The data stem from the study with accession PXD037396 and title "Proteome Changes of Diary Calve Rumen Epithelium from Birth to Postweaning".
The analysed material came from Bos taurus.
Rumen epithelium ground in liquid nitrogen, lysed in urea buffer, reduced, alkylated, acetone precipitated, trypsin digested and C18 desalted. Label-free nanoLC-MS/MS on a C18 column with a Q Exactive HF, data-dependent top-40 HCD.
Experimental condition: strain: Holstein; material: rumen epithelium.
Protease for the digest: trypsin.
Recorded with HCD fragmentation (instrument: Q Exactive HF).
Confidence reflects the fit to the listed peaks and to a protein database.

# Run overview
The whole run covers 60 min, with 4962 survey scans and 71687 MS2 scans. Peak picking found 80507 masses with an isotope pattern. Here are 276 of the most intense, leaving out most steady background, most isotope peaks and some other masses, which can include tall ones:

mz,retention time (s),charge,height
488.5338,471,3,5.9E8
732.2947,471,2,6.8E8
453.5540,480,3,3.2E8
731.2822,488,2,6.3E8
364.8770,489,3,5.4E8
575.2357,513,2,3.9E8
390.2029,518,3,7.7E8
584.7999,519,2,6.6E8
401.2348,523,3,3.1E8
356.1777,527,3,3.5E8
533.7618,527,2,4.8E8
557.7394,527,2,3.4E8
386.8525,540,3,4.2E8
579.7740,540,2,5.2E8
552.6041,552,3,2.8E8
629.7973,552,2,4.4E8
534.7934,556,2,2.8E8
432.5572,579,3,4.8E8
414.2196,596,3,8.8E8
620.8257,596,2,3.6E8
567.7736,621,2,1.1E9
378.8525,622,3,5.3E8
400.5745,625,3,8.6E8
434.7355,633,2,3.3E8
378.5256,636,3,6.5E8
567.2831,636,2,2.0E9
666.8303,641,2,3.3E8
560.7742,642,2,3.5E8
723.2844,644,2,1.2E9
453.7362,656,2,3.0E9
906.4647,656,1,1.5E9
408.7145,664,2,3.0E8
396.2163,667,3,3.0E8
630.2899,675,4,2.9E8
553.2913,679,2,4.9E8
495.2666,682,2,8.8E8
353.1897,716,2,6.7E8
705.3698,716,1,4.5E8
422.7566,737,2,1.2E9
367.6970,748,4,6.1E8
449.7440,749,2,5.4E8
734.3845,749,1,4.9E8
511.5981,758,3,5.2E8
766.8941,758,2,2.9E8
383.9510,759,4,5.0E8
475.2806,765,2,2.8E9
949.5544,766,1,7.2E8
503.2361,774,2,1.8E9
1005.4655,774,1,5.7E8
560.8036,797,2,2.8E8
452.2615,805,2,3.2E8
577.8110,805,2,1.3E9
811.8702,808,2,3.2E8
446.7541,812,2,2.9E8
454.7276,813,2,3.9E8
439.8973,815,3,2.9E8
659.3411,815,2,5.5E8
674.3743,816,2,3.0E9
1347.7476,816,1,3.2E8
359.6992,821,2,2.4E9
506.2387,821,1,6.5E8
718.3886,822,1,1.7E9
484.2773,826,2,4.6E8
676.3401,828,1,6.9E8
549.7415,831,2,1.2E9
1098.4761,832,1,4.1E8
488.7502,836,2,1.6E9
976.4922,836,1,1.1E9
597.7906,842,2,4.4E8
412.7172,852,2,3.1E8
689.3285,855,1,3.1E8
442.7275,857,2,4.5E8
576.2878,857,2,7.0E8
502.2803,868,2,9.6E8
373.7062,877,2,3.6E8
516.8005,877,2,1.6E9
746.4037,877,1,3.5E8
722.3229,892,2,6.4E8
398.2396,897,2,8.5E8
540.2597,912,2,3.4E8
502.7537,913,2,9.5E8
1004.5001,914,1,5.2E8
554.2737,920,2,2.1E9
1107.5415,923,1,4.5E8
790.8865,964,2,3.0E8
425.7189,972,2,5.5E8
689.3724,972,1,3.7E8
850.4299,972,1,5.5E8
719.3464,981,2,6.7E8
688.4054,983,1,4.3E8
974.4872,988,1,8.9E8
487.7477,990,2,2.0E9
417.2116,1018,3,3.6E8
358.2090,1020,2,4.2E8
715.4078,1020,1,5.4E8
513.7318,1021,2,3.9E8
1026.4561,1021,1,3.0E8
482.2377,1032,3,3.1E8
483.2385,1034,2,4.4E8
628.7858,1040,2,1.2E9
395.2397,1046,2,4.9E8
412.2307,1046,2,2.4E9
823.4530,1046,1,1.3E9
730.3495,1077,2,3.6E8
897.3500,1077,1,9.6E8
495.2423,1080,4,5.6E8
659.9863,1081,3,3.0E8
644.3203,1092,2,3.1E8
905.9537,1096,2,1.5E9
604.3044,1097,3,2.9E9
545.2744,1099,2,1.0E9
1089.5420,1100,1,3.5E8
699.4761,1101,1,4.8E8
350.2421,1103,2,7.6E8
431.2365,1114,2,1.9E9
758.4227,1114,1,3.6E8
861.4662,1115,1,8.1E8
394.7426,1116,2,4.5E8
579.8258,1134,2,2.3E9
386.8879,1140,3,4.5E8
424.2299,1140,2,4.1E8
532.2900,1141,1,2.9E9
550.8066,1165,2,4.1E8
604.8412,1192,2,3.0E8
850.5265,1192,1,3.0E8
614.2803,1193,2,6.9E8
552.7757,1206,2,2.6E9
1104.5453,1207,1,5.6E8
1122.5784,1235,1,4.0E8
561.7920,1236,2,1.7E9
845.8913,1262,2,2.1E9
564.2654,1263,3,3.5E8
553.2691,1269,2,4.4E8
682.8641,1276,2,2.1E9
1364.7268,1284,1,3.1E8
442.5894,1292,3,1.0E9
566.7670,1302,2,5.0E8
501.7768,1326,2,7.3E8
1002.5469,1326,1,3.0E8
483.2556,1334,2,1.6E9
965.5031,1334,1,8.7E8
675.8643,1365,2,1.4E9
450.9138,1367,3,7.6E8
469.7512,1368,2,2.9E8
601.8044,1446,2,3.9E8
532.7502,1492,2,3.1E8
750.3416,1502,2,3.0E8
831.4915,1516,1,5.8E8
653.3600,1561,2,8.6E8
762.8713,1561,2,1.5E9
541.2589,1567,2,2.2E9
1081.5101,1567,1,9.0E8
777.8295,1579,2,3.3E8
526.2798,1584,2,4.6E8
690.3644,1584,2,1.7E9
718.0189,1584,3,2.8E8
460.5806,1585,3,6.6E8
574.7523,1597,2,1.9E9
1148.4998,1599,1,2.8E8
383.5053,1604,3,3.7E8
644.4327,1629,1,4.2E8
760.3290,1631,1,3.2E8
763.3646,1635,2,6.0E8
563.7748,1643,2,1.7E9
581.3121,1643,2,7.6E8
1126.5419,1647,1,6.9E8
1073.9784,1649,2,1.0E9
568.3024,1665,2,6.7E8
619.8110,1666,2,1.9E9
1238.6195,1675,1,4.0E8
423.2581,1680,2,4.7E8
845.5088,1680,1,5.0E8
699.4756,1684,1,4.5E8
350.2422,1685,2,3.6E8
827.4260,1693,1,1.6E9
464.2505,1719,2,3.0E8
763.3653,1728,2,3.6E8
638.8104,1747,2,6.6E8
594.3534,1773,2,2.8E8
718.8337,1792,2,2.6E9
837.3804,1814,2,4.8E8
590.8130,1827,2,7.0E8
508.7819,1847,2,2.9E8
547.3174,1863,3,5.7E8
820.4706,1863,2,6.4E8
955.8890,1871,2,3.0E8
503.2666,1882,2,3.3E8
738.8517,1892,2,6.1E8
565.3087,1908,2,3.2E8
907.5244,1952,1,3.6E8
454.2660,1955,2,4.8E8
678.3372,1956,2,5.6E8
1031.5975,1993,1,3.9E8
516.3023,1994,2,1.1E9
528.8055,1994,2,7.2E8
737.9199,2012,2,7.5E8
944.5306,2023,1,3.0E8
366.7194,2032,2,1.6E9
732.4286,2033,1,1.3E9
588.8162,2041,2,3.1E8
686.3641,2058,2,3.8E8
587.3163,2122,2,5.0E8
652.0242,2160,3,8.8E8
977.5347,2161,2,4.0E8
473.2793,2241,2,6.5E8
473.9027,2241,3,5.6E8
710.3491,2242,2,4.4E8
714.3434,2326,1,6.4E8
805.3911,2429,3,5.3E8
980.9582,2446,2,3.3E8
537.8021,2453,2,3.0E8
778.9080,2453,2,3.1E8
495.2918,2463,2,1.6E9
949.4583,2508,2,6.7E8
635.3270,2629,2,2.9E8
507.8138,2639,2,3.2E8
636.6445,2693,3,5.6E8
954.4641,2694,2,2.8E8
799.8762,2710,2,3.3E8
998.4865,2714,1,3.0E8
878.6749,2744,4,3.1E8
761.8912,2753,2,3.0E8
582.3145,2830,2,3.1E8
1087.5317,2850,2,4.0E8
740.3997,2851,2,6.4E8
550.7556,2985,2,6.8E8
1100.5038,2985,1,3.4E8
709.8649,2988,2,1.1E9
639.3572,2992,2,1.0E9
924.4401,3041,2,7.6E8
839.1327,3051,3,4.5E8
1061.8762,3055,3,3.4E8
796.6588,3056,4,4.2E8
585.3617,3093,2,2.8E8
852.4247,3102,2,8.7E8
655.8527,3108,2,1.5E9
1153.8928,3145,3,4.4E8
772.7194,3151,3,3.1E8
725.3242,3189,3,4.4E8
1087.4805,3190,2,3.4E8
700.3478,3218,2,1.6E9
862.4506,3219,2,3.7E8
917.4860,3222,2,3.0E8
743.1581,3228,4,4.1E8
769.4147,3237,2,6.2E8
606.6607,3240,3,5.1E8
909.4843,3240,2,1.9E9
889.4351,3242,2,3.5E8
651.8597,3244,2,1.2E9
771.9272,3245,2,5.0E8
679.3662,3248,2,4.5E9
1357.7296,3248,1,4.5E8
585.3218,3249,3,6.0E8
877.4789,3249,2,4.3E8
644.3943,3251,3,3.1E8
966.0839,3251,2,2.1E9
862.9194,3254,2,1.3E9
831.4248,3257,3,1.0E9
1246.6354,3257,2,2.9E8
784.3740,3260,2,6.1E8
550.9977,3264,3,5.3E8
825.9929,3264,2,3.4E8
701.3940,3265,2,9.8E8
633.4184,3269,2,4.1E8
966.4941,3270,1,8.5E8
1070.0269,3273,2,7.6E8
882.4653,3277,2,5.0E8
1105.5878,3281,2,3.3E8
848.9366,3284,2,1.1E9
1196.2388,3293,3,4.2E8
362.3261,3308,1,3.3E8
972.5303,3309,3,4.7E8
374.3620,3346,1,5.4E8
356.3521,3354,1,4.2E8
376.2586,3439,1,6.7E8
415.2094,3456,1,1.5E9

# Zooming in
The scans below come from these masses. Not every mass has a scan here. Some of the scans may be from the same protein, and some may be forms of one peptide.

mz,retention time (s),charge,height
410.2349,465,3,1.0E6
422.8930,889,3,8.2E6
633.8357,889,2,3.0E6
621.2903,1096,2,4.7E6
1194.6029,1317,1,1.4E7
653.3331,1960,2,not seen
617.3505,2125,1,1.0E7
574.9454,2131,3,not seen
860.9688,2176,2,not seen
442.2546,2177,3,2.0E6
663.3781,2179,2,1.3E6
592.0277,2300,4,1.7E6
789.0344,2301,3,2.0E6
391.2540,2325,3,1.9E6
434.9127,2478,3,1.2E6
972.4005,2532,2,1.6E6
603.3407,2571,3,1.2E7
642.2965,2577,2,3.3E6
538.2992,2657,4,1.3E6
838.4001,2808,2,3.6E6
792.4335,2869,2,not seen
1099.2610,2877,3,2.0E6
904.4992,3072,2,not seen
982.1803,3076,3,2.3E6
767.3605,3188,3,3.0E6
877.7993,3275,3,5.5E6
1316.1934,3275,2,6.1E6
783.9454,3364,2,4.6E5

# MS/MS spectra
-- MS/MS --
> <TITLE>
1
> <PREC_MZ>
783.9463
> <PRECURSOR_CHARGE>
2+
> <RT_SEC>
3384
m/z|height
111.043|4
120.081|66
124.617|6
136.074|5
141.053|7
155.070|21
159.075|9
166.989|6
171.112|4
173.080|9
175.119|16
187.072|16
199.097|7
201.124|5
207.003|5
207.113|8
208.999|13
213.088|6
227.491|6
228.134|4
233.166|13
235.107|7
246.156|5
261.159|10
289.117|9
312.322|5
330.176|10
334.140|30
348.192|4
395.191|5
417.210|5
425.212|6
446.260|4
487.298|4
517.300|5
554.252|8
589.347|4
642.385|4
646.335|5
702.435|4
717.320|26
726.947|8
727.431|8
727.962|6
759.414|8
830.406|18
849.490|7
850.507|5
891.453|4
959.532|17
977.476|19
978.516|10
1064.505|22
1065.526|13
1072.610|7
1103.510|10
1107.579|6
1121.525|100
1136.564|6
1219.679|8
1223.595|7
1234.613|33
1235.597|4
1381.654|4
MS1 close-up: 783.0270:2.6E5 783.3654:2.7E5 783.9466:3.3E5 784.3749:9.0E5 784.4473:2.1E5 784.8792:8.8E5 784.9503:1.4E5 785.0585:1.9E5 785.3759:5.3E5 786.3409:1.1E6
Leading candidate: FSIFLSLLEAADLK 0.99
Fragment annotation: 120.08 = imm. F, 207.11 = a(2), 235.11 = b(2), 330.18 = b(3)-H2O, 348.19 = b(3), 446.26 = y(4), 517.30 = y(5), 646.34 = y(6), 759.41 = y(7), 959.53 = y(9), 1072.61 = y(10), 1219.68 = y(11)

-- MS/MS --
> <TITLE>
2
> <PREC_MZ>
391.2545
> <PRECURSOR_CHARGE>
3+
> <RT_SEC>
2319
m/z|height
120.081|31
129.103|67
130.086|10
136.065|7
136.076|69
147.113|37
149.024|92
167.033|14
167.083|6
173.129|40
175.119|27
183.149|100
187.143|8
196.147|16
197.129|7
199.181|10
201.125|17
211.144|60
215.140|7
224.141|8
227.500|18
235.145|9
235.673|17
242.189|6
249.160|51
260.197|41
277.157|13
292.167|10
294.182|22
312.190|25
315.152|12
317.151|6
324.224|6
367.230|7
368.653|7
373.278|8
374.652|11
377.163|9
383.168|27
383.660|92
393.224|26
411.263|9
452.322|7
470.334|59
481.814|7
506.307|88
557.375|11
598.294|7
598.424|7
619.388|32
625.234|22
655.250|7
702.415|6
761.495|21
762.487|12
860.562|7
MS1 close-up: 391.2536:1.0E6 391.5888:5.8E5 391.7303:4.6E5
Leading candidate: PITVYKPIIK 0.99
Fragment annotation: 129.10 = y(1)-H2O, 130.09 = y(1)-NH3, 136.08 = imm. Y, 147.11 = y(1), 183.15 = a(2), 187.14 = y(3)++, 211.14 = b(2), 235.67 = y(4)++, 242.19 = y(2)-H2O, 260.20 = y(2), 294.18 = b(3)-H2O, 312.19 = b(3), 373.28 = y(3), 411.26 = b(4), 452.32 = y(4)-H2O, 470.33 = y(4), 598.42 = y(5), 702.42 = b(6), 761.50 = y(6), 860.56 = y(7)

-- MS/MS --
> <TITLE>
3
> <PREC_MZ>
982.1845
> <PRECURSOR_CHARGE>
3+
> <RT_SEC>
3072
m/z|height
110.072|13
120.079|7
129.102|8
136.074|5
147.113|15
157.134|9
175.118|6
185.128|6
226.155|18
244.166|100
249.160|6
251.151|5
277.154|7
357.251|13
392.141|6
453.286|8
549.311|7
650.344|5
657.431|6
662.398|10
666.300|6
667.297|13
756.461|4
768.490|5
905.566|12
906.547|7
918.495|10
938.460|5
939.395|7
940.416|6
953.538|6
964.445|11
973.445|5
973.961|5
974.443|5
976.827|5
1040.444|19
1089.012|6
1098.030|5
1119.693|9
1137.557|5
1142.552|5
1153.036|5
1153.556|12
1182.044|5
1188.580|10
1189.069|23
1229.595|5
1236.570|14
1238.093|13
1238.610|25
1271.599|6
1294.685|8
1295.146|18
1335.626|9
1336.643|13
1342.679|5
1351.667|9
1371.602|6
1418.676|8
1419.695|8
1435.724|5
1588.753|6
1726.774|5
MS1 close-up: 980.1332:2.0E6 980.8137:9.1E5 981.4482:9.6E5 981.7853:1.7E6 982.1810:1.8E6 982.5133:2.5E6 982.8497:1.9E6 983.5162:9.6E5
Leading candidate: ALDQNMEHTPVVFEDVTLHQAVILPK 0.99
Fragment annotation: 110.07 = imm. H, 120.08 = imm. F, 129.10 = y(1)-H2O, 147.11 = y(1), 157.13 = a(2), 185.13 = b(2), 226.16 = y(2)-H2O, 244.17 = y(2), 251.15 = int(LH), 357.25 = y(3), 453.29 = y(8)++, 768.49 = y(7), 905.57 = y(8), 939.40 = b(8), 1040.44 = b(9), 1089.01 = b(19)++, 1119.69 = y(10), 1153.04 = b(20)++, 1188.58 = b(21)++, 1229.60 = b(22)-NH3++, 1236.57 = b(11), 1238.09 = b(22)++, 1335.63 = b(12), 1342.68 = b(24)-NH3++, 1726.77 = b(15)

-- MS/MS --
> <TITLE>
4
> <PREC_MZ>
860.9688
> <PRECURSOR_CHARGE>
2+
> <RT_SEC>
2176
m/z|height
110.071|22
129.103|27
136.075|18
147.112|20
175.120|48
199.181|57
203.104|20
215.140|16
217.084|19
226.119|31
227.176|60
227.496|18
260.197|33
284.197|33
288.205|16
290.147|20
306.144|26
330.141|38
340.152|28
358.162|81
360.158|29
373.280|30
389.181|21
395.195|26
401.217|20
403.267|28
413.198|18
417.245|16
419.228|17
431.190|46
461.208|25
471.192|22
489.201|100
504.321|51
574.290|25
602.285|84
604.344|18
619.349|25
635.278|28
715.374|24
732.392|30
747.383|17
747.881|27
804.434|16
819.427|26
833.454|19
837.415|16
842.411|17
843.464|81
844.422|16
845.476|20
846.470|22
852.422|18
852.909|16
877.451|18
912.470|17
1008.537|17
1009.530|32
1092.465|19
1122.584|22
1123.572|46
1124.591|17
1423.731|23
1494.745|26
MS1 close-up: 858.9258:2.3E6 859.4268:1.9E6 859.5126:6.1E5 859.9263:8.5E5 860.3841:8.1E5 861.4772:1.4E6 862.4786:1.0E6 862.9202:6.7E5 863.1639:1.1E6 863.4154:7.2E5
Leading candidate: ILAGDKN[+0.9840]YITVDELR 0.70; else ILAGDKNYITVDELR at M+1 0.10
A deamidated peptide is hard to tell from a heavier isotope of the unmodified one.
Fragment annotation, assuming the first: 136.08 = imm. Y, 175.12 = y(1), 199.18 = a(2), 227.18 = b(2), 288.21 = y(2), 340.15 = int(DEL-H2O), 358.16 = int(DEL), 417.25 = y(3), 715.37 = y(6)-NH3, 732.39 = y(6), 747.88 = y(13)++, 845.48 = y(7), 1008.54 = y(8), 1123.57 = y(9), 1423.73 = y(12), 1494.75 = y(13)

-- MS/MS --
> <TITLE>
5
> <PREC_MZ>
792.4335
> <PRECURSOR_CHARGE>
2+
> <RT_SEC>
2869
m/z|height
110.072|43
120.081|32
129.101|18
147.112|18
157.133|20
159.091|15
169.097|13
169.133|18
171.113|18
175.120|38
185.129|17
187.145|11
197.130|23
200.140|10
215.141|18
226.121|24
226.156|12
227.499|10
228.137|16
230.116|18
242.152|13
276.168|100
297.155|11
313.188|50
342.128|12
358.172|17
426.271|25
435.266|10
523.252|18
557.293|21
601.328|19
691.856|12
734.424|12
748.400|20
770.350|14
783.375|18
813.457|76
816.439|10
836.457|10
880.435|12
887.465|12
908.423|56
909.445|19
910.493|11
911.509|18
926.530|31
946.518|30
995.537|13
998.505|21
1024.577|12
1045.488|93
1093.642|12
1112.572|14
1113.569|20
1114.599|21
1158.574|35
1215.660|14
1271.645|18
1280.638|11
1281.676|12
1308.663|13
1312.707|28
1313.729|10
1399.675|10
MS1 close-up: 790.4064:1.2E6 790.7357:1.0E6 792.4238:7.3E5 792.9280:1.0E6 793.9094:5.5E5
Leading candidate: ALQLLHC[+57.0215]FPLDTR 0.90
Fragment annotation: 110.07 = imm. H, 120.08 = imm. F, 157.13 = a(2), 175.12 = y(1), 185.13 = b(2), 242.15 = int(LQ), 276.17 = y(2), 313.19 = b(3), 426.27 = b(4), 523.25 = y(8)++, 601.33 = y(5), 691.86 = y(11)-NH3++, 748.40 = y(6), 836.46 = b(7), 908.42 = y(7), 1045.49 = y(8), 1158.57 = y(9), 1271.65 = y(10), 1308.66 = b(11)

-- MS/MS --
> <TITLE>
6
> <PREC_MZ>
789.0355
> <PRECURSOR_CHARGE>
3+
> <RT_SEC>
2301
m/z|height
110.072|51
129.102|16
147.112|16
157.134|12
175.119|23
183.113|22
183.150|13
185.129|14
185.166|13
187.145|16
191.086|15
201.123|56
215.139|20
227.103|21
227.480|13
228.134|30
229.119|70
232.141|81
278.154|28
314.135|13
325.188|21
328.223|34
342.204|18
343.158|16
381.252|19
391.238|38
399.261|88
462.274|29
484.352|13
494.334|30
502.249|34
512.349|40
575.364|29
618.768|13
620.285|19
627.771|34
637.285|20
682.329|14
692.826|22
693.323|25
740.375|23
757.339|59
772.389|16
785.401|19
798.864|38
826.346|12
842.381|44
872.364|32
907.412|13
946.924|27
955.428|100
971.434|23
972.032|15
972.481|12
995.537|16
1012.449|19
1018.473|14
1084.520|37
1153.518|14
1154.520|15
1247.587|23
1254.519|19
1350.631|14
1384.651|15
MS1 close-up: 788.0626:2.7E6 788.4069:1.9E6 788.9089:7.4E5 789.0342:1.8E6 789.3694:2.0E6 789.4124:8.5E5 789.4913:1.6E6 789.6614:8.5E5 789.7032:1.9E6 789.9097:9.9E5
Leading candidate: IDINPESPDHYLVDHC[+57.0215]IDGR 0.99
Fragment annotation: 110.07 = imm. H, 175.12 = y(1), 201.12 = a(2), 227.10 = int(PE), 228.13 = int(IN), 229.12 = b(2), 232.14 = y(2), 314.14 = int(PES), 325.19 = int(INP), 342.20 = b(3), 343.16 = int(DIN), 620.29 = y(5), 692.83 = y(11)++, 693.32 = y(11)++ M+1, 757.34 = y(6), 798.86 = y(13)++, 842.38 = y(14)++, 872.36 = y(7), 946.92 = y(16)-NH3++, 955.43 = y(16)++, 971.43 = y(8), 1012.45 = y(17)++, 1084.52 = y(9), 1247.59 = y(10), 1384.65 = y(11)

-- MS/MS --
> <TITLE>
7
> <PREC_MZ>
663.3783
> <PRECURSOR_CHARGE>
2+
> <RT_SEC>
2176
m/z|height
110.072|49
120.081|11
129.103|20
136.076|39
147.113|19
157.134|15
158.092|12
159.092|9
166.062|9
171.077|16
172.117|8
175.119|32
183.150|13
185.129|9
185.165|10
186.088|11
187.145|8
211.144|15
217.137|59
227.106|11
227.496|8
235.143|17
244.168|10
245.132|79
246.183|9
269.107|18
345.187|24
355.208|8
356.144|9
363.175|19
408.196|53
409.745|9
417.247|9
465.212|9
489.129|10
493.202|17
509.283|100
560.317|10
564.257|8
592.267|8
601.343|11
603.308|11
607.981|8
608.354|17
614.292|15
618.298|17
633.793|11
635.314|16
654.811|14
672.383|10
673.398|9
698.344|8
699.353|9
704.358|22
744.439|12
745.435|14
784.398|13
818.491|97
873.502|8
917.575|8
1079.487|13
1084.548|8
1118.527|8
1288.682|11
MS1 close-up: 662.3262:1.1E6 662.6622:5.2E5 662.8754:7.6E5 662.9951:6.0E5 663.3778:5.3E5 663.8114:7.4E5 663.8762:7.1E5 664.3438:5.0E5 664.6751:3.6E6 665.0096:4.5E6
Leading candidate: MLYVPIVPGHAK at M+1 0.99
Fragment annotation: 110.07 = imm. H, 129.10 = y(1)-H2O, 136.08 = imm. Y, 147.11 = y(1), 183.15 = int(PI-CO), 211.14 = int(PI), 217.14 = a(2), 245.13 = b(2), 355.21 = y(3), 408.20 = b(3), 409.75 = y(8)++, 509.28 = y(5), 601.34 = int(PIVPGH), 608.35 = y(6), 818.49 = y(8)

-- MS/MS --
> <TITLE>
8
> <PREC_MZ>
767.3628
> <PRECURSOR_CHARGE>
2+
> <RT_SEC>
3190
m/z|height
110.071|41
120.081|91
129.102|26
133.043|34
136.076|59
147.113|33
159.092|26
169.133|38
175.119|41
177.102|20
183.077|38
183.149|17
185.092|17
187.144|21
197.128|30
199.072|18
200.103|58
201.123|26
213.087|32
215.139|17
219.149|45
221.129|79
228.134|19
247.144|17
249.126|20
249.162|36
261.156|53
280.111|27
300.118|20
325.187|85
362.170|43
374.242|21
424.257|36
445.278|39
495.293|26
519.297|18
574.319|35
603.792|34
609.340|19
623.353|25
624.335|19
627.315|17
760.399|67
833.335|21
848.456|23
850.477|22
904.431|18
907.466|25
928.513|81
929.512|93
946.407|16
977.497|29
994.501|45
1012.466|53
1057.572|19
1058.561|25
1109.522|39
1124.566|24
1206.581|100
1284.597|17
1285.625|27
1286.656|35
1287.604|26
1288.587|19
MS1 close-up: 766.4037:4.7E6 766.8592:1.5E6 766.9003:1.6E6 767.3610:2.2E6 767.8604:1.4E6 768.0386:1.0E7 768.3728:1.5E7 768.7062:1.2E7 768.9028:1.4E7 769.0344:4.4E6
Leading candidate: TFC[+57.0215]FESLEMQLK at M+1 0.90
Fragment annotation: 120.08 = imm. F, 129.10 = y(1)-H2O, 133.04 = imm. C(cam), 147.11 = y(1), 221.13 = a(2), 249.13 = b(2), 519.30 = y(4), 848.46 = y(7), 977.50 = y(8), 1124.57 = y(9), 1284.60 = y(10)

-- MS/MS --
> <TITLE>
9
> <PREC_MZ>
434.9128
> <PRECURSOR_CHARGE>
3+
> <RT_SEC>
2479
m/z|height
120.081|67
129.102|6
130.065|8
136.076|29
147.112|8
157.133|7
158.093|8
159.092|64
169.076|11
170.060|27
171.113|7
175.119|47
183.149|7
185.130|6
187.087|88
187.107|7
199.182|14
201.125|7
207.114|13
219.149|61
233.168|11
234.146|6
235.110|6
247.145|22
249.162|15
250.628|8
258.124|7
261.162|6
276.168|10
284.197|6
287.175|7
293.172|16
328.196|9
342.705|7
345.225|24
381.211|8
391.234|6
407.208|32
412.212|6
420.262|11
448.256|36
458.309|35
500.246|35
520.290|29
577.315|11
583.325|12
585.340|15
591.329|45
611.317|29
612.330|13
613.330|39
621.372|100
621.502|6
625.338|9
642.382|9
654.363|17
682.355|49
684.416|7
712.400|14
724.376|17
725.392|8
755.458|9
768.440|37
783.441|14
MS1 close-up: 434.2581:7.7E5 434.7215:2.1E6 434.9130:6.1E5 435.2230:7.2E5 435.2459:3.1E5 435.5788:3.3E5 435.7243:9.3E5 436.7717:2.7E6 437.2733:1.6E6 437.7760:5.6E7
Leading candidate: LDRDIVALMTR 0.99
Fragment annotation: 158.09 = y(1)-NH3, 175.12 = y(1), 201.13 = a(2), 250.63 = b(4)++, 276.17 = y(2), 284.20 = int(IVA), 407.21 = y(3), 500.25 = b(4), 520.29 = y(4), 585.34 = a(5), 591.33 = y(5), 613.33 = b(5), 712.40 = b(6), 783.44 = b(7)

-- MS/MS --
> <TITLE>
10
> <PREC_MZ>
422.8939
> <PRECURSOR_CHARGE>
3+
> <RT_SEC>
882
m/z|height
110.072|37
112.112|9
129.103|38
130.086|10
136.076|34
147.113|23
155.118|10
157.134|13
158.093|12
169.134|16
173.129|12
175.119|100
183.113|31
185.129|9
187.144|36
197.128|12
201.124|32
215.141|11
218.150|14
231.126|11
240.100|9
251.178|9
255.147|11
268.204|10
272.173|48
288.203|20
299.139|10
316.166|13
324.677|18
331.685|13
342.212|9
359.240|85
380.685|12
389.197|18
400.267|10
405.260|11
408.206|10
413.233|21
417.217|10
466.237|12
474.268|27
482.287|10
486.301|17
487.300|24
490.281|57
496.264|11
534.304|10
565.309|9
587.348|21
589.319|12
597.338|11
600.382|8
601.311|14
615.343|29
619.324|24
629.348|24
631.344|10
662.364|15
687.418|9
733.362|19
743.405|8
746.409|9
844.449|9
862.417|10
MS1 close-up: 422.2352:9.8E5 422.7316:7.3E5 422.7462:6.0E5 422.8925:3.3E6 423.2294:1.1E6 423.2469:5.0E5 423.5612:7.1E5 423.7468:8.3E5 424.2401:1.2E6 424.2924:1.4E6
Leading candidate: LKYENEMALR 0.90
Fragment annotation: 136.08 = imm. Y, 158.09 = y(1)-NH3, 175.12 = y(1), 288.20 = y(2), 342.21 = y(3)-NH3, 359.24 = y(3), 389.20 = b(6)++, 417.22 = precursor-NH3+++, 490.28 = y(4), 601.31 = y(5)-H2O, 619.32 = y(5), 733.36 = y(6), 862.42 = y(7)

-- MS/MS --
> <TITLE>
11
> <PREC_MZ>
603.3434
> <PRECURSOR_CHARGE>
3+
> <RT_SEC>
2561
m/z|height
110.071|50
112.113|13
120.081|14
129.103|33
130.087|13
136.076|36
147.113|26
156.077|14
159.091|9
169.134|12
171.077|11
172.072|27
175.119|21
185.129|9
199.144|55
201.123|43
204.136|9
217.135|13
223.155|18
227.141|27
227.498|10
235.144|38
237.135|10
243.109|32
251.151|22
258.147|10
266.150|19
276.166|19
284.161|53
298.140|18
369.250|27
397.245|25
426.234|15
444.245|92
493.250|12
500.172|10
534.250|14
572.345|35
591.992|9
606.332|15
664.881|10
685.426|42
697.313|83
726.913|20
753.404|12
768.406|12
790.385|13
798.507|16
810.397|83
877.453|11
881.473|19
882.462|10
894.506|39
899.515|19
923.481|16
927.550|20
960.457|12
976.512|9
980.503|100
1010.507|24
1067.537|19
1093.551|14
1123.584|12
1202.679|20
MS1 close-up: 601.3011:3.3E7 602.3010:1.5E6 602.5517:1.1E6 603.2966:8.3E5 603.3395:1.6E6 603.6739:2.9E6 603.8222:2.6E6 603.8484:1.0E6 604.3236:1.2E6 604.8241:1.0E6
Leading candidate: NGAIHIFQEIIKPAEK 0.99
Fragment annotation: 110.07 = imm. H, 120.08 = imm. F, 129.10 = y(1)-H2O, 130.09 = y(1)-NH3, 147.11 = y(1), 172.07 = b(2), 243.11 = b(3), 258.15 = y(2)-H2O, 298.14 = int(PAE), 426.23 = y(4)-H2O, 444.25 = y(4), 493.25 = b(5), 572.35 = y(5), 606.33 = b(6), 685.43 = y(6), 726.91 = y(12)++, 753.40 = b(7), 798.51 = y(7), 881.47 = b(8), 927.55 = y(8), 1010.51 = b(9), 1123.58 = b(10), 1202.68 = y(10)

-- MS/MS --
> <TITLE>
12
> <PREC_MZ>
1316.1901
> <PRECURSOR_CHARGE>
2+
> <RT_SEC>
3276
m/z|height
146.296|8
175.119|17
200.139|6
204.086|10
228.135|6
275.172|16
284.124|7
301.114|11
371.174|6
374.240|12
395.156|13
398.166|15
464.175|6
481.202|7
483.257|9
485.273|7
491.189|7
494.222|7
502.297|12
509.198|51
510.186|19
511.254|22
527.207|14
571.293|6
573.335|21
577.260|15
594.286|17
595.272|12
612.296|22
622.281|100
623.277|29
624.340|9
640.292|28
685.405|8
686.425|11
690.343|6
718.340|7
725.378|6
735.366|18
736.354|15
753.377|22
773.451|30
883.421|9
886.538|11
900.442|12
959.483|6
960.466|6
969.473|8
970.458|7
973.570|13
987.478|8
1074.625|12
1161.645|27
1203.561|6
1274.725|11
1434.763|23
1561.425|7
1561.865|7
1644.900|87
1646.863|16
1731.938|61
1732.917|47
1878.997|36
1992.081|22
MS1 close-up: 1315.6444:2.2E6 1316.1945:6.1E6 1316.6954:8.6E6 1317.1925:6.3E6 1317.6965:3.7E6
Leading candidate: EPADNILFSPIC[+57.0215]LSTSLSLAQVGAK 0.99
Fragment annotation: 200.14 = y(2)-H2O, 228.14 = int(NI), 275.17 = y(3), 284.12 = int(PAD), 301.11 = int(ADN), 371.17 = int(PIC[+57.0215]), 374.24 = y(4), 395.16 = b(4)-H2O, 398.17 = int(PADN), 485.27 = y(5)-NH3, 502.30 = y(5), 509.20 = b(5)-H2O, 510.19 = b(5)-NH3, 511.25 = int(PADNI), 527.21 = b(5), 571.29 = int(PIC[+57.0215]LS), 573.34 = y(6), 612.30 = a(6), 622.28 = b(6)-H2O, 640.29 = b(6), 686.43 = y(7), 725.38 = a(7), 735.37 = b(7)-H2O, 736.35 = b(7)-NH3, 753.38 = b(7), 773.45 = y(8), 883.42 = b(8)-NH3, 886.54 = y(9), 900.44 = b(8), 959.48 = a(9), 969.47 = b(9)-H2O, 970.46 = b(9)-NH3, 973.57 = y(10), 987.48 = b(9), 1074.63 = y(11), 1161.65 = y(12), 1274.73 = y(13), 1434.76 = y(14), 1644.90 = y(16), 1731.94 = y(17), 1879.00 = y(18), 1992.08 = y(19)

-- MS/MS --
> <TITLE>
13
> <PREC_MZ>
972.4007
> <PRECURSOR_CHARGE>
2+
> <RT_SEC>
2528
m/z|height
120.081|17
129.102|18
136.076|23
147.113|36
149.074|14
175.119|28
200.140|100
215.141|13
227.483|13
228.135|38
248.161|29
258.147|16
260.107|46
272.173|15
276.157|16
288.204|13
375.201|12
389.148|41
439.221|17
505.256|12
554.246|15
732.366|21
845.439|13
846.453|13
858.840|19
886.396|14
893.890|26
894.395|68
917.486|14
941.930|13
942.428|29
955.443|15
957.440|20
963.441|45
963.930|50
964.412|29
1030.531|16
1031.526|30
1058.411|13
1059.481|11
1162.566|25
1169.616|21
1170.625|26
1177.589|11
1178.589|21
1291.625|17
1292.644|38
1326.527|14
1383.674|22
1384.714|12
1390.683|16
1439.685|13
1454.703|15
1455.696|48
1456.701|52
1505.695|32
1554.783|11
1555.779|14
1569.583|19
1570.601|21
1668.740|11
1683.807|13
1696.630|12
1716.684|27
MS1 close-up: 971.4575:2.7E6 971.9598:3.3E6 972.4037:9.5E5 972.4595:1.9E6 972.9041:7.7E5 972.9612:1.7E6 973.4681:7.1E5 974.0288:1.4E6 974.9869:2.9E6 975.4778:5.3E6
Leading candidate: NIFNEDTSDFSGMSETK with a sodium ion in place of a proton (+21.982 Da); the site is not settled 0.40
Fragment annotation: 120.08 = imm. F, 129.10 = y(1)-H2O, 147.11 = y(1), 200.14 = a(2), 228.14 = b(2), 248.16 = y(2), 375.20 = b(3), 858.84 = y(15)++, 886.40 = y(8), 1058.41 = b(9), 1326.53 = y(12), 1569.58 = y(14), 1696.63 = b(15), 1716.68 = y(15)

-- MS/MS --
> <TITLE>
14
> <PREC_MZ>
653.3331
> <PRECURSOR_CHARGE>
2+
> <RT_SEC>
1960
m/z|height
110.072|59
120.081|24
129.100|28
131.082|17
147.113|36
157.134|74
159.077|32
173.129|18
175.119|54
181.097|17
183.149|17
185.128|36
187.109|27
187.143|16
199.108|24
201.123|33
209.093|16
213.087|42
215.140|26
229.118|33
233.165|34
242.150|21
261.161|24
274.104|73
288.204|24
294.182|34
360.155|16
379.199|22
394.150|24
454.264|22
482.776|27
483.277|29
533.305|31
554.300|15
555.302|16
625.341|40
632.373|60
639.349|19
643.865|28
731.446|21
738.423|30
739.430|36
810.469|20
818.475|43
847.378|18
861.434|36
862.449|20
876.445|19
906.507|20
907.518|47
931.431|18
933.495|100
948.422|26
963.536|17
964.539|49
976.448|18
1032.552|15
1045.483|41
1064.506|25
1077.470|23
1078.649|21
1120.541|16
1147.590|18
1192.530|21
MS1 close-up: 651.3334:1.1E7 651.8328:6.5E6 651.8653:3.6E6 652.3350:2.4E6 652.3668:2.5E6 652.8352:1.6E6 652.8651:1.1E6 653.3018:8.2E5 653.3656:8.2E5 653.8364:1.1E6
Leading candidate: SADVDSVVSGTLR 0.99
Fragment annotation: 131.08 = a(2), 159.08 = b(2), 175.12 = y(1), 274.10 = b(3), 288.20 = y(2), 533.31 = y(5), 632.37 = y(6), 731.45 = y(7), 818.48 = y(8), 933.50 = y(9), 1147.59 = y(11)

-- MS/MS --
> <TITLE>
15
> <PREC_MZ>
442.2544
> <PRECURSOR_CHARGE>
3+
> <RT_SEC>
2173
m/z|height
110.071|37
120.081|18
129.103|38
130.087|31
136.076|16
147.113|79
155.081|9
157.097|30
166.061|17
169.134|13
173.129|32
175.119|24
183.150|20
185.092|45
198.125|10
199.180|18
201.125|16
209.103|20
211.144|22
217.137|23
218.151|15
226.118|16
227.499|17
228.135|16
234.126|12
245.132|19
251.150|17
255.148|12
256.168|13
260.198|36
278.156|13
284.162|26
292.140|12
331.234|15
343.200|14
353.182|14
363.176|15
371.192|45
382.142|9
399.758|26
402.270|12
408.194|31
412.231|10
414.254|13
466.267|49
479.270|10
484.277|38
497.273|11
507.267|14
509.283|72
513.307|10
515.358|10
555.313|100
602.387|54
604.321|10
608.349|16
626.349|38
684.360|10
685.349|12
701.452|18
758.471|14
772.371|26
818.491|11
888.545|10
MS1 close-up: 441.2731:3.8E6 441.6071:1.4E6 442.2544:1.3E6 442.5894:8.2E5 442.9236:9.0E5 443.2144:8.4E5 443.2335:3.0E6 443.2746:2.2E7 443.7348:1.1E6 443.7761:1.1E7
Leading candidate: MLYVPIVPGHAK 0.99
Fragment annotation: 110.07 = imm. H, 129.10 = y(1)-H2O, 130.09 = y(1)-NH3, 136.08 = imm. Y, 147.11 = y(1), 201.13 = y(2)-NH3, 217.14 = a(2), 218.15 = y(2), 245.13 = b(2), 255.15 = y(5)++, 292.14 = int(PGH), 363.18 = int(PGHA), 408.19 = b(3), 412.23 = y(4), 479.27 = a(4), 507.27 = b(4), 509.28 = y(5), 604.32 = b(5), 608.35 = y(6), 818.49 = y(8)

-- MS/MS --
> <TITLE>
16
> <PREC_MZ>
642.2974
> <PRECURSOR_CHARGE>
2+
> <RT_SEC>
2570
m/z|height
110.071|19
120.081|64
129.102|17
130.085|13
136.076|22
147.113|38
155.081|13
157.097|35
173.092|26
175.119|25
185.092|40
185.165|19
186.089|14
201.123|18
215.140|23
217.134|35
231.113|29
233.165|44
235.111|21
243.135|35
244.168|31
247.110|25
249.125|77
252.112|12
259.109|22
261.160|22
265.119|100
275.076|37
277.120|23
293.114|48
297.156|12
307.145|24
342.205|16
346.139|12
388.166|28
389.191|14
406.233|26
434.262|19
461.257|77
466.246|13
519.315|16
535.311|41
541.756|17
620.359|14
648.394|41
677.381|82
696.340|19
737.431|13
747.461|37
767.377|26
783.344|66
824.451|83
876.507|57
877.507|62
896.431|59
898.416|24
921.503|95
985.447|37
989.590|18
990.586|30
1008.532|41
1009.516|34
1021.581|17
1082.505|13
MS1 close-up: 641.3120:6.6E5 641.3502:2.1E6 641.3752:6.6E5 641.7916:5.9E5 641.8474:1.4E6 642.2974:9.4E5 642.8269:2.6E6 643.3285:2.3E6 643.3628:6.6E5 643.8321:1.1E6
Leading candidate: NC[+57.0215]LLGMEFSGR 0.99
Fragment annotation: 120.08 = imm. F, 175.12 = y(1), 388.17 = b(3), 466.25 = y(4), 783.34 = y(7), 896.43 = y(8), 1009.52 = y(9)

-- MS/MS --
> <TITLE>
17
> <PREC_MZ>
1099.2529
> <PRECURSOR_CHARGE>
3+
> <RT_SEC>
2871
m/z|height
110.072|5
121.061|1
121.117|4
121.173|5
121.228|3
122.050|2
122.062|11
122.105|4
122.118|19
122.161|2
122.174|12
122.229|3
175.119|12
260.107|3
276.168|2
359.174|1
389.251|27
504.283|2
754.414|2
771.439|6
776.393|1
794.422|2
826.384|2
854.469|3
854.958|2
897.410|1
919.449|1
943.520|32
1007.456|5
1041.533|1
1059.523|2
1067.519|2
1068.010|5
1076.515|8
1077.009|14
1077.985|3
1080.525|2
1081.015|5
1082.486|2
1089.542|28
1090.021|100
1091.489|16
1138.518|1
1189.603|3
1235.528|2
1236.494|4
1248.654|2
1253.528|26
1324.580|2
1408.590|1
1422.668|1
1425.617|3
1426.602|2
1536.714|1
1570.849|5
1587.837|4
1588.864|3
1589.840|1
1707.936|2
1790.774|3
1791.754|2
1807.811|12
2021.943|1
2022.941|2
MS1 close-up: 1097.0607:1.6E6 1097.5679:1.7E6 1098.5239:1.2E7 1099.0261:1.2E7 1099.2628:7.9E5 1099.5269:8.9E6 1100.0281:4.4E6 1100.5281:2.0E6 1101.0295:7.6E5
Leading candidate: LNSVQSSERPLFLVHPIEGSTTVFHSLATK at M+1 0.40
Fragment annotation: 110.07 = imm. H, 794.42 = y(15)++, 854.47 = b(15)++, 1080.53 = b(10)-H2O, 1248.65 = y(12), 1570.85 = b(14), 1587.84 = y(15), 1707.94 = b(15)

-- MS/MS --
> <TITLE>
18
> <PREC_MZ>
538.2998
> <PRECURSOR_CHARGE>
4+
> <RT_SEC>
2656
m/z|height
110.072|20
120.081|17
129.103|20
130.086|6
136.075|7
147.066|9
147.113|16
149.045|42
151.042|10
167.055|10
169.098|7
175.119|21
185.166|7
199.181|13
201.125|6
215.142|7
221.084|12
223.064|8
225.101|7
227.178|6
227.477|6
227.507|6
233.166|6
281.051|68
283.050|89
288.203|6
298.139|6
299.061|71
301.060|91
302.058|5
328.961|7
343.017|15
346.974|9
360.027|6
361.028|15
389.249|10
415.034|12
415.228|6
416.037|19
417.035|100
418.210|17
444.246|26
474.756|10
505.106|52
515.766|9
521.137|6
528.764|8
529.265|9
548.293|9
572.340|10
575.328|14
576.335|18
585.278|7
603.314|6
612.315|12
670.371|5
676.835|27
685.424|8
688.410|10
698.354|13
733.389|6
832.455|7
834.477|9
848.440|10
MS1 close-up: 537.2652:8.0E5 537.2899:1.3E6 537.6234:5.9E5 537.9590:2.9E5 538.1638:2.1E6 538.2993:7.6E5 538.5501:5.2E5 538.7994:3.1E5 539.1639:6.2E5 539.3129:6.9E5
Relative to scan 11, the neutral mass is about 342.16 Da heavier. Recurring here: scan 11's y(1), y(4), y(5) and y(6). Moved by the same mass: that scan's b(3) to 585.28 (b(6) here).
Leading candidate: QGRN[+0.9840]GAIHIFQEIIKPAEK 0.95
Fragment annotation: 110.07 = imm. H, 120.08 = imm. F, 129.10 = y(1)-H2O, 130.09 = y(1)-NH3, 147.11 = y(1), 418.21 = b(8)++, 444.25 = y(4), 474.76 = b(9)++, 548.29 = b(10)++, 572.34 = y(5), 585.28 = b(6), 603.31 = b(11)-H2O++, 612.32 = b(11)++, 676.84 = b(12)++, 685.42 = y(6), 698.35 = b(7), 733.39 = b(13)++

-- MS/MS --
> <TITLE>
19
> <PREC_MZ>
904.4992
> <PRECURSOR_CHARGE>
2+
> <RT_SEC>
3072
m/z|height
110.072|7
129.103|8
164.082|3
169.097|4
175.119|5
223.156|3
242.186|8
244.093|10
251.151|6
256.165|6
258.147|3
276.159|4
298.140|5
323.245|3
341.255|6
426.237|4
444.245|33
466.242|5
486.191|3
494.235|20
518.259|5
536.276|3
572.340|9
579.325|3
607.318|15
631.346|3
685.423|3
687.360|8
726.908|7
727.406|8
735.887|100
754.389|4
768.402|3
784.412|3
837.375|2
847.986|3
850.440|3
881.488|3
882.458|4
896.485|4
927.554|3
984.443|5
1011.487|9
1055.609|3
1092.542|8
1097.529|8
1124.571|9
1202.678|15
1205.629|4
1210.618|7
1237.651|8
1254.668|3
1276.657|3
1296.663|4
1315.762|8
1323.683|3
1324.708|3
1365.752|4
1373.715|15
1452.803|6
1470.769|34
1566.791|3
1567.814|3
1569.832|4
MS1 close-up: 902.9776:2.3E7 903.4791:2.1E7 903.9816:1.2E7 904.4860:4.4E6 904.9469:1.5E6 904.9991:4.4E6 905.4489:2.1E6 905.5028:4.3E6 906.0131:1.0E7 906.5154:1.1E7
The same neutral mass as scan 11, at another charge, but 9 min later. The peaks in common include that scan's y(4), y(5), y(6), y(8), y(10) and y(12)++.
Leading candidate: NGAIHIFQEIIKPAEK 0.90
Fragment annotation: 110.07 = imm. H, 129.10 = y(1)-H2O, 258.15 = y(2)-H2O, 276.16 = y(2), 298.14 = int(PAE), 426.24 = y(4)-H2O, 444.25 = y(4), 518.26 = int(IFQE), 572.34 = y(5), 685.42 = y(6), 726.91 = y(12)++, 727.41 = y(12)++ M+1, 927.55 = y(8), 1055.61 = y(9), 1202.68 = y(10), 1315.76 = y(11)
Probable second peptide in the scan: NENQLIIFADDTYPR [z=2] - 175.12 = y(1), 244.09 = b(2), 486.19 = b(4), 837.38 = y(7), 984.44 = y(8), 1097.53 = y(9)

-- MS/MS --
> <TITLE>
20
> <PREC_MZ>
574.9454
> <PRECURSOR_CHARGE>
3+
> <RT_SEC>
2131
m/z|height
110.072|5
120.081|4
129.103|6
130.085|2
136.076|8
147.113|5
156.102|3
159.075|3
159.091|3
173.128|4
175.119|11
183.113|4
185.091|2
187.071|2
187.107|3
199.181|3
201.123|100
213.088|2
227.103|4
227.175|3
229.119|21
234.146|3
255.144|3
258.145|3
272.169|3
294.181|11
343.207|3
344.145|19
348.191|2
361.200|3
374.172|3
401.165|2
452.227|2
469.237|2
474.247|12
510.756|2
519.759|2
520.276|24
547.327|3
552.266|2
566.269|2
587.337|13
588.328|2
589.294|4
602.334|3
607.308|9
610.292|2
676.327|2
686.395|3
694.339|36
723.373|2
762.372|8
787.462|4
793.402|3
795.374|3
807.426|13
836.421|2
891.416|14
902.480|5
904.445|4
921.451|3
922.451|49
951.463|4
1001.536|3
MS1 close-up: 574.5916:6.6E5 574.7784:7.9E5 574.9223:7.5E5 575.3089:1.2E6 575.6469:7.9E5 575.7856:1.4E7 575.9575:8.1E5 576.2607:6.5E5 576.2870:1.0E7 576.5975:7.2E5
Leading candidate: unknown
Several fragments fit a peptide of similar m/z: DIDISSPEFK [z=2] - 147.11 = y(1), 229.12 = b(2), 294.18 = y(2), 344.15 = b(3), 520.28 = y(4), 607.31 = y(5), 694.34 = y(6), 807.43 = y(7), 922.45 = y(8)

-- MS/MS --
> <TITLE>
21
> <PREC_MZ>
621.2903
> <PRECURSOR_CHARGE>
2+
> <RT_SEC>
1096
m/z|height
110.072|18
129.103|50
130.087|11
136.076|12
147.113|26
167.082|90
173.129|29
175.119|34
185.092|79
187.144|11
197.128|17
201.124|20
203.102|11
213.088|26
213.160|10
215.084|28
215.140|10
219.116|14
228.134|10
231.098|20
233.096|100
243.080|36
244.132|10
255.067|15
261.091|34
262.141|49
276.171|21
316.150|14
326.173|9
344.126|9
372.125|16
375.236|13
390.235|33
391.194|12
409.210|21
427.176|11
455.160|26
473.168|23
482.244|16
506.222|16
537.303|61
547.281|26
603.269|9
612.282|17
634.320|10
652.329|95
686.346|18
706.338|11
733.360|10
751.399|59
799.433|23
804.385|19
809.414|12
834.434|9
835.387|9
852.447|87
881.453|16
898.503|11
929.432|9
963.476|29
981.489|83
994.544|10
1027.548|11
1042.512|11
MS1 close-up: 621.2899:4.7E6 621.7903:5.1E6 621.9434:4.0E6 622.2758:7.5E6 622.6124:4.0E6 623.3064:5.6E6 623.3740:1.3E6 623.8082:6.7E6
Leading candidate: EMETVDFKDK 0.99
Fragment annotation: 129.10 = y(1)-H2O, 130.09 = y(1)-NH3, 147.11 = y(1), 173.13 = int(TV-CO), 201.12 = int(TV), 203.10 = int(ET-CO), 213.09 = int(ET-H2O), 231.10 = int(ET), 233.10 = a(2), 243.08 = b(2)-H2O, 244.13 = y(2)-H2O, 261.09 = b(2), 262.14 = y(2), 276.17 = int(FK), 316.15 = int(TVD), 372.13 = b(3)-H2O, 390.24 = y(3), 473.17 = b(4)-H2O, 482.24 = y(8)-H2O++, 506.22 = int(DFKD), 537.30 = y(4), 612.28 = precursor-H2O++, 634.32 = y(5)-H2O, 652.33 = y(5), 751.40 = y(6), 834.43 = y(7)-H2O, 852.45 = y(7), 963.48 = y(8)-H2O, 981.49 = y(8)

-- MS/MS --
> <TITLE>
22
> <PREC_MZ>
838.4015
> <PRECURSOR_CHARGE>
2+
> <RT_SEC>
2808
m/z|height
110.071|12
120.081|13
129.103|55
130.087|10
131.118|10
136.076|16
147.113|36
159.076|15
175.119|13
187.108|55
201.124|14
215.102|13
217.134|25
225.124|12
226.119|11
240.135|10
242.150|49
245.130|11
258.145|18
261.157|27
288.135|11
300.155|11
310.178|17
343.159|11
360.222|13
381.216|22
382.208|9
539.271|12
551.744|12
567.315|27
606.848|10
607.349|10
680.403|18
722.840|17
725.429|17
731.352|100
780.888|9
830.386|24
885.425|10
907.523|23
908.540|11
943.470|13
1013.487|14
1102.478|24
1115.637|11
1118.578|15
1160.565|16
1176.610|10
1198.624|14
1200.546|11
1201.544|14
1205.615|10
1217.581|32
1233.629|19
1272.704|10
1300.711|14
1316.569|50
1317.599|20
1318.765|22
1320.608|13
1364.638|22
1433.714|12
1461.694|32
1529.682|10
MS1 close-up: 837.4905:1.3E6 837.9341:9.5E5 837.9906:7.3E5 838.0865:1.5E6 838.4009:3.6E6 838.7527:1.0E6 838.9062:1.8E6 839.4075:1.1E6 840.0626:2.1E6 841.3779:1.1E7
Leading candidate: DVPFGFQTVTSDVNK and a sodium ion in place of a proton (+21.982 Da), position not fixed by the fragments 0.90
Fragment annotation: 120.08 = imm. F, 129.10 = y(1)-H2O, 130.09 = y(1)-NH3, 147.11 = y(1), 187.11 = a(2), 201.12 = int(TV), 215.10 = b(2), 217.13 = int(PF-CO), 245.13 = int(PF), 261.16 = y(2), 360.22 = y(3), 722.84 = y(13)-NH3++, 731.35 = y(13)++, 780.89 = y(14)++, 885.43 = y(8), 1013.49 = y(9), 1160.57 = y(10), 1200.55 = y(11)-NH3, 1201.54 = y(11)-NH3 M+1, 1217.58 = y(11), 1316.57 = b(12), 1364.64 = y(12), 1461.69 = y(13), 1529.68 = b(14)

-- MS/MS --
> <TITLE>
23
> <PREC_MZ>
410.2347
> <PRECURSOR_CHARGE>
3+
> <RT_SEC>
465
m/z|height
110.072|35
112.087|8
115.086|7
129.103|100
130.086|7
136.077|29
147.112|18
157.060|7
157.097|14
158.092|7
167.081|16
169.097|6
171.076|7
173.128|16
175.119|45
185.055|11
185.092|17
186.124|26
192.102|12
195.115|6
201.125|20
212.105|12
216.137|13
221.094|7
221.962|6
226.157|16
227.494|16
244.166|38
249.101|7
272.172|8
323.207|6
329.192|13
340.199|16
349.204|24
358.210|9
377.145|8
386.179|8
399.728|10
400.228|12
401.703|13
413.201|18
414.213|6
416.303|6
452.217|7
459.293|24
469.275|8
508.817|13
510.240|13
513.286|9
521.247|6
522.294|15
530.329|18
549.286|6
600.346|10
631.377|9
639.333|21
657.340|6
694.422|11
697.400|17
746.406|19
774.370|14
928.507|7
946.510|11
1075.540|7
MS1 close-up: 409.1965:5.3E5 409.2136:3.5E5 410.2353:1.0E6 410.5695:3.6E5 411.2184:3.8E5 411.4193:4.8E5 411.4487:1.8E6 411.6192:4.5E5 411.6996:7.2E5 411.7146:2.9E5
Leading candidate: GKPSLDTASKPK 0.99
Fragment annotation: 129.10 = y(1)-H2O, 130.09 = y(1)-NH3, 147.11 = y(1), 169.10 = b(2)-NH3, 186.12 = b(2), 244.17 = y(2), 413.20 = int(PSLD), 459.29 = y(4), 513.29 = y(10)-H2O++, 522.29 = y(10)++, 530.33 = y(5), 631.38 = y(6), 746.41 = y(7), 928.51 = y(9)-H2O, 946.51 = y(9)

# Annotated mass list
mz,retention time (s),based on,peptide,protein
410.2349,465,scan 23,GKPSLDTASKPK,TOP2B
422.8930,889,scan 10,LKYENEMALR,-
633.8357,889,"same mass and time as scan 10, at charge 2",LKYENEMALR,-
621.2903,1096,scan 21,EMETVDFKDK,SERPINB5
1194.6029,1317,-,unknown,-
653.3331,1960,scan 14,SADVDSVVSGTLR,ALDH4A1
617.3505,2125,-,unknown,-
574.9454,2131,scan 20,unknown,-
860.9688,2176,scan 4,ILAGDKN[+0.9840]YITVDELR (uncertain),ACTN1
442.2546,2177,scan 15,MLYVPIVPGHAK,UBA6
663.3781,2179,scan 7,MLYVPIVPGHAK at M+1,UBA6
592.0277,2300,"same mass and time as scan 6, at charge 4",IDINPESPDHYLVDHC[+57.0215]IDGR,FASN
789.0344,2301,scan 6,IDINPESPDHYLVDHC[+57.0215]IDGR,FASN
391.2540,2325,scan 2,PITVYKPIIK,a variant or close relative of POSTN
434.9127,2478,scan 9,LDRDIVALMTR,TOP2B
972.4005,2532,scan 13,NIFNEDTSDFSGMSETK with a sodium ion in place of a proton (+21.982 Da); the site is not settled (only a guess),"SERPINB5, if the peptide is right"
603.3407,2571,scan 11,NGAIHIFQEIIKPAEK,POSTN
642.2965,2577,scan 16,NC[+57.0215]LLGMEFSGR,FASN
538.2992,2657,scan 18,QGRN[+0.9840]GAIHIFQEIIKPAEK,POSTN
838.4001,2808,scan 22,DVPFGFQTVTSDVNK + a sodium ion in place of a proton (+21.982 Da) (site open),SERPINB5
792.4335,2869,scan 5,ALQLLHC[+57.0215]FPLDTR,UBA6
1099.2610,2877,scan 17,LNSVQSSERPLFLVHPIEGSTTVFHSLATK at M+1 (only a guess),"FASN, if the peptide is right"
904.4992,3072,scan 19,NGAIHIFQEIIKPAEK,POSTN
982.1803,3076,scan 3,ALDQNMEHTPVVFEDVTLHQAVILPK,FASN
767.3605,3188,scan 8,TFC[+57.0215]FESLEMQLK at M+1,UBA6
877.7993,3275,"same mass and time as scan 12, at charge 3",EPADNILFSPIC[+57.0215]LSTSLSLAQVGAK,SERPINB5
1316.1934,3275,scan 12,EPADNILFSPIC[+57.0215]LSTSLSLAQVGAK,SERPINB5
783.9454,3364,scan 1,FSIFLSLLEAADLK,POSTN

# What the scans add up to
- Scans 1, 2, 11, 18 and 19: 4 peptides of Periostin (POSTN, D1Z308) or of its close relatives.
- Scans 3, 6 and 16: 3 peptides of Fatty acid synthase (FASN, Q71SP7). These scans cover residues 864-883, 902-927 and 1598-1608 of its 2513 residues. Scan 17 may belong here too.
- Scans 5, 7, 8 and 15: 3 peptides of Ubiquitin-like modifier-activating enzyme 6 (UBA6, A4FV03). These scans cover residues 296-307, 715-727 and 992-1003 of its 1057 residues.
- Scans 9 and 23: 2 peptides of DNA topoisomerase 2 (TOP2B, A0AAA9T1Q6). These scans cover residues 246-256 and 1489-1500 of its 1614 residues.
- Scans 12, 21 and 22: 3 peptides of Serpin B5 (SERPINB5, A0A3Q1NF64). These scans cover residues 67-91, 109-123 and 159-168 of its 419 residues. Scan 13 may belong here too.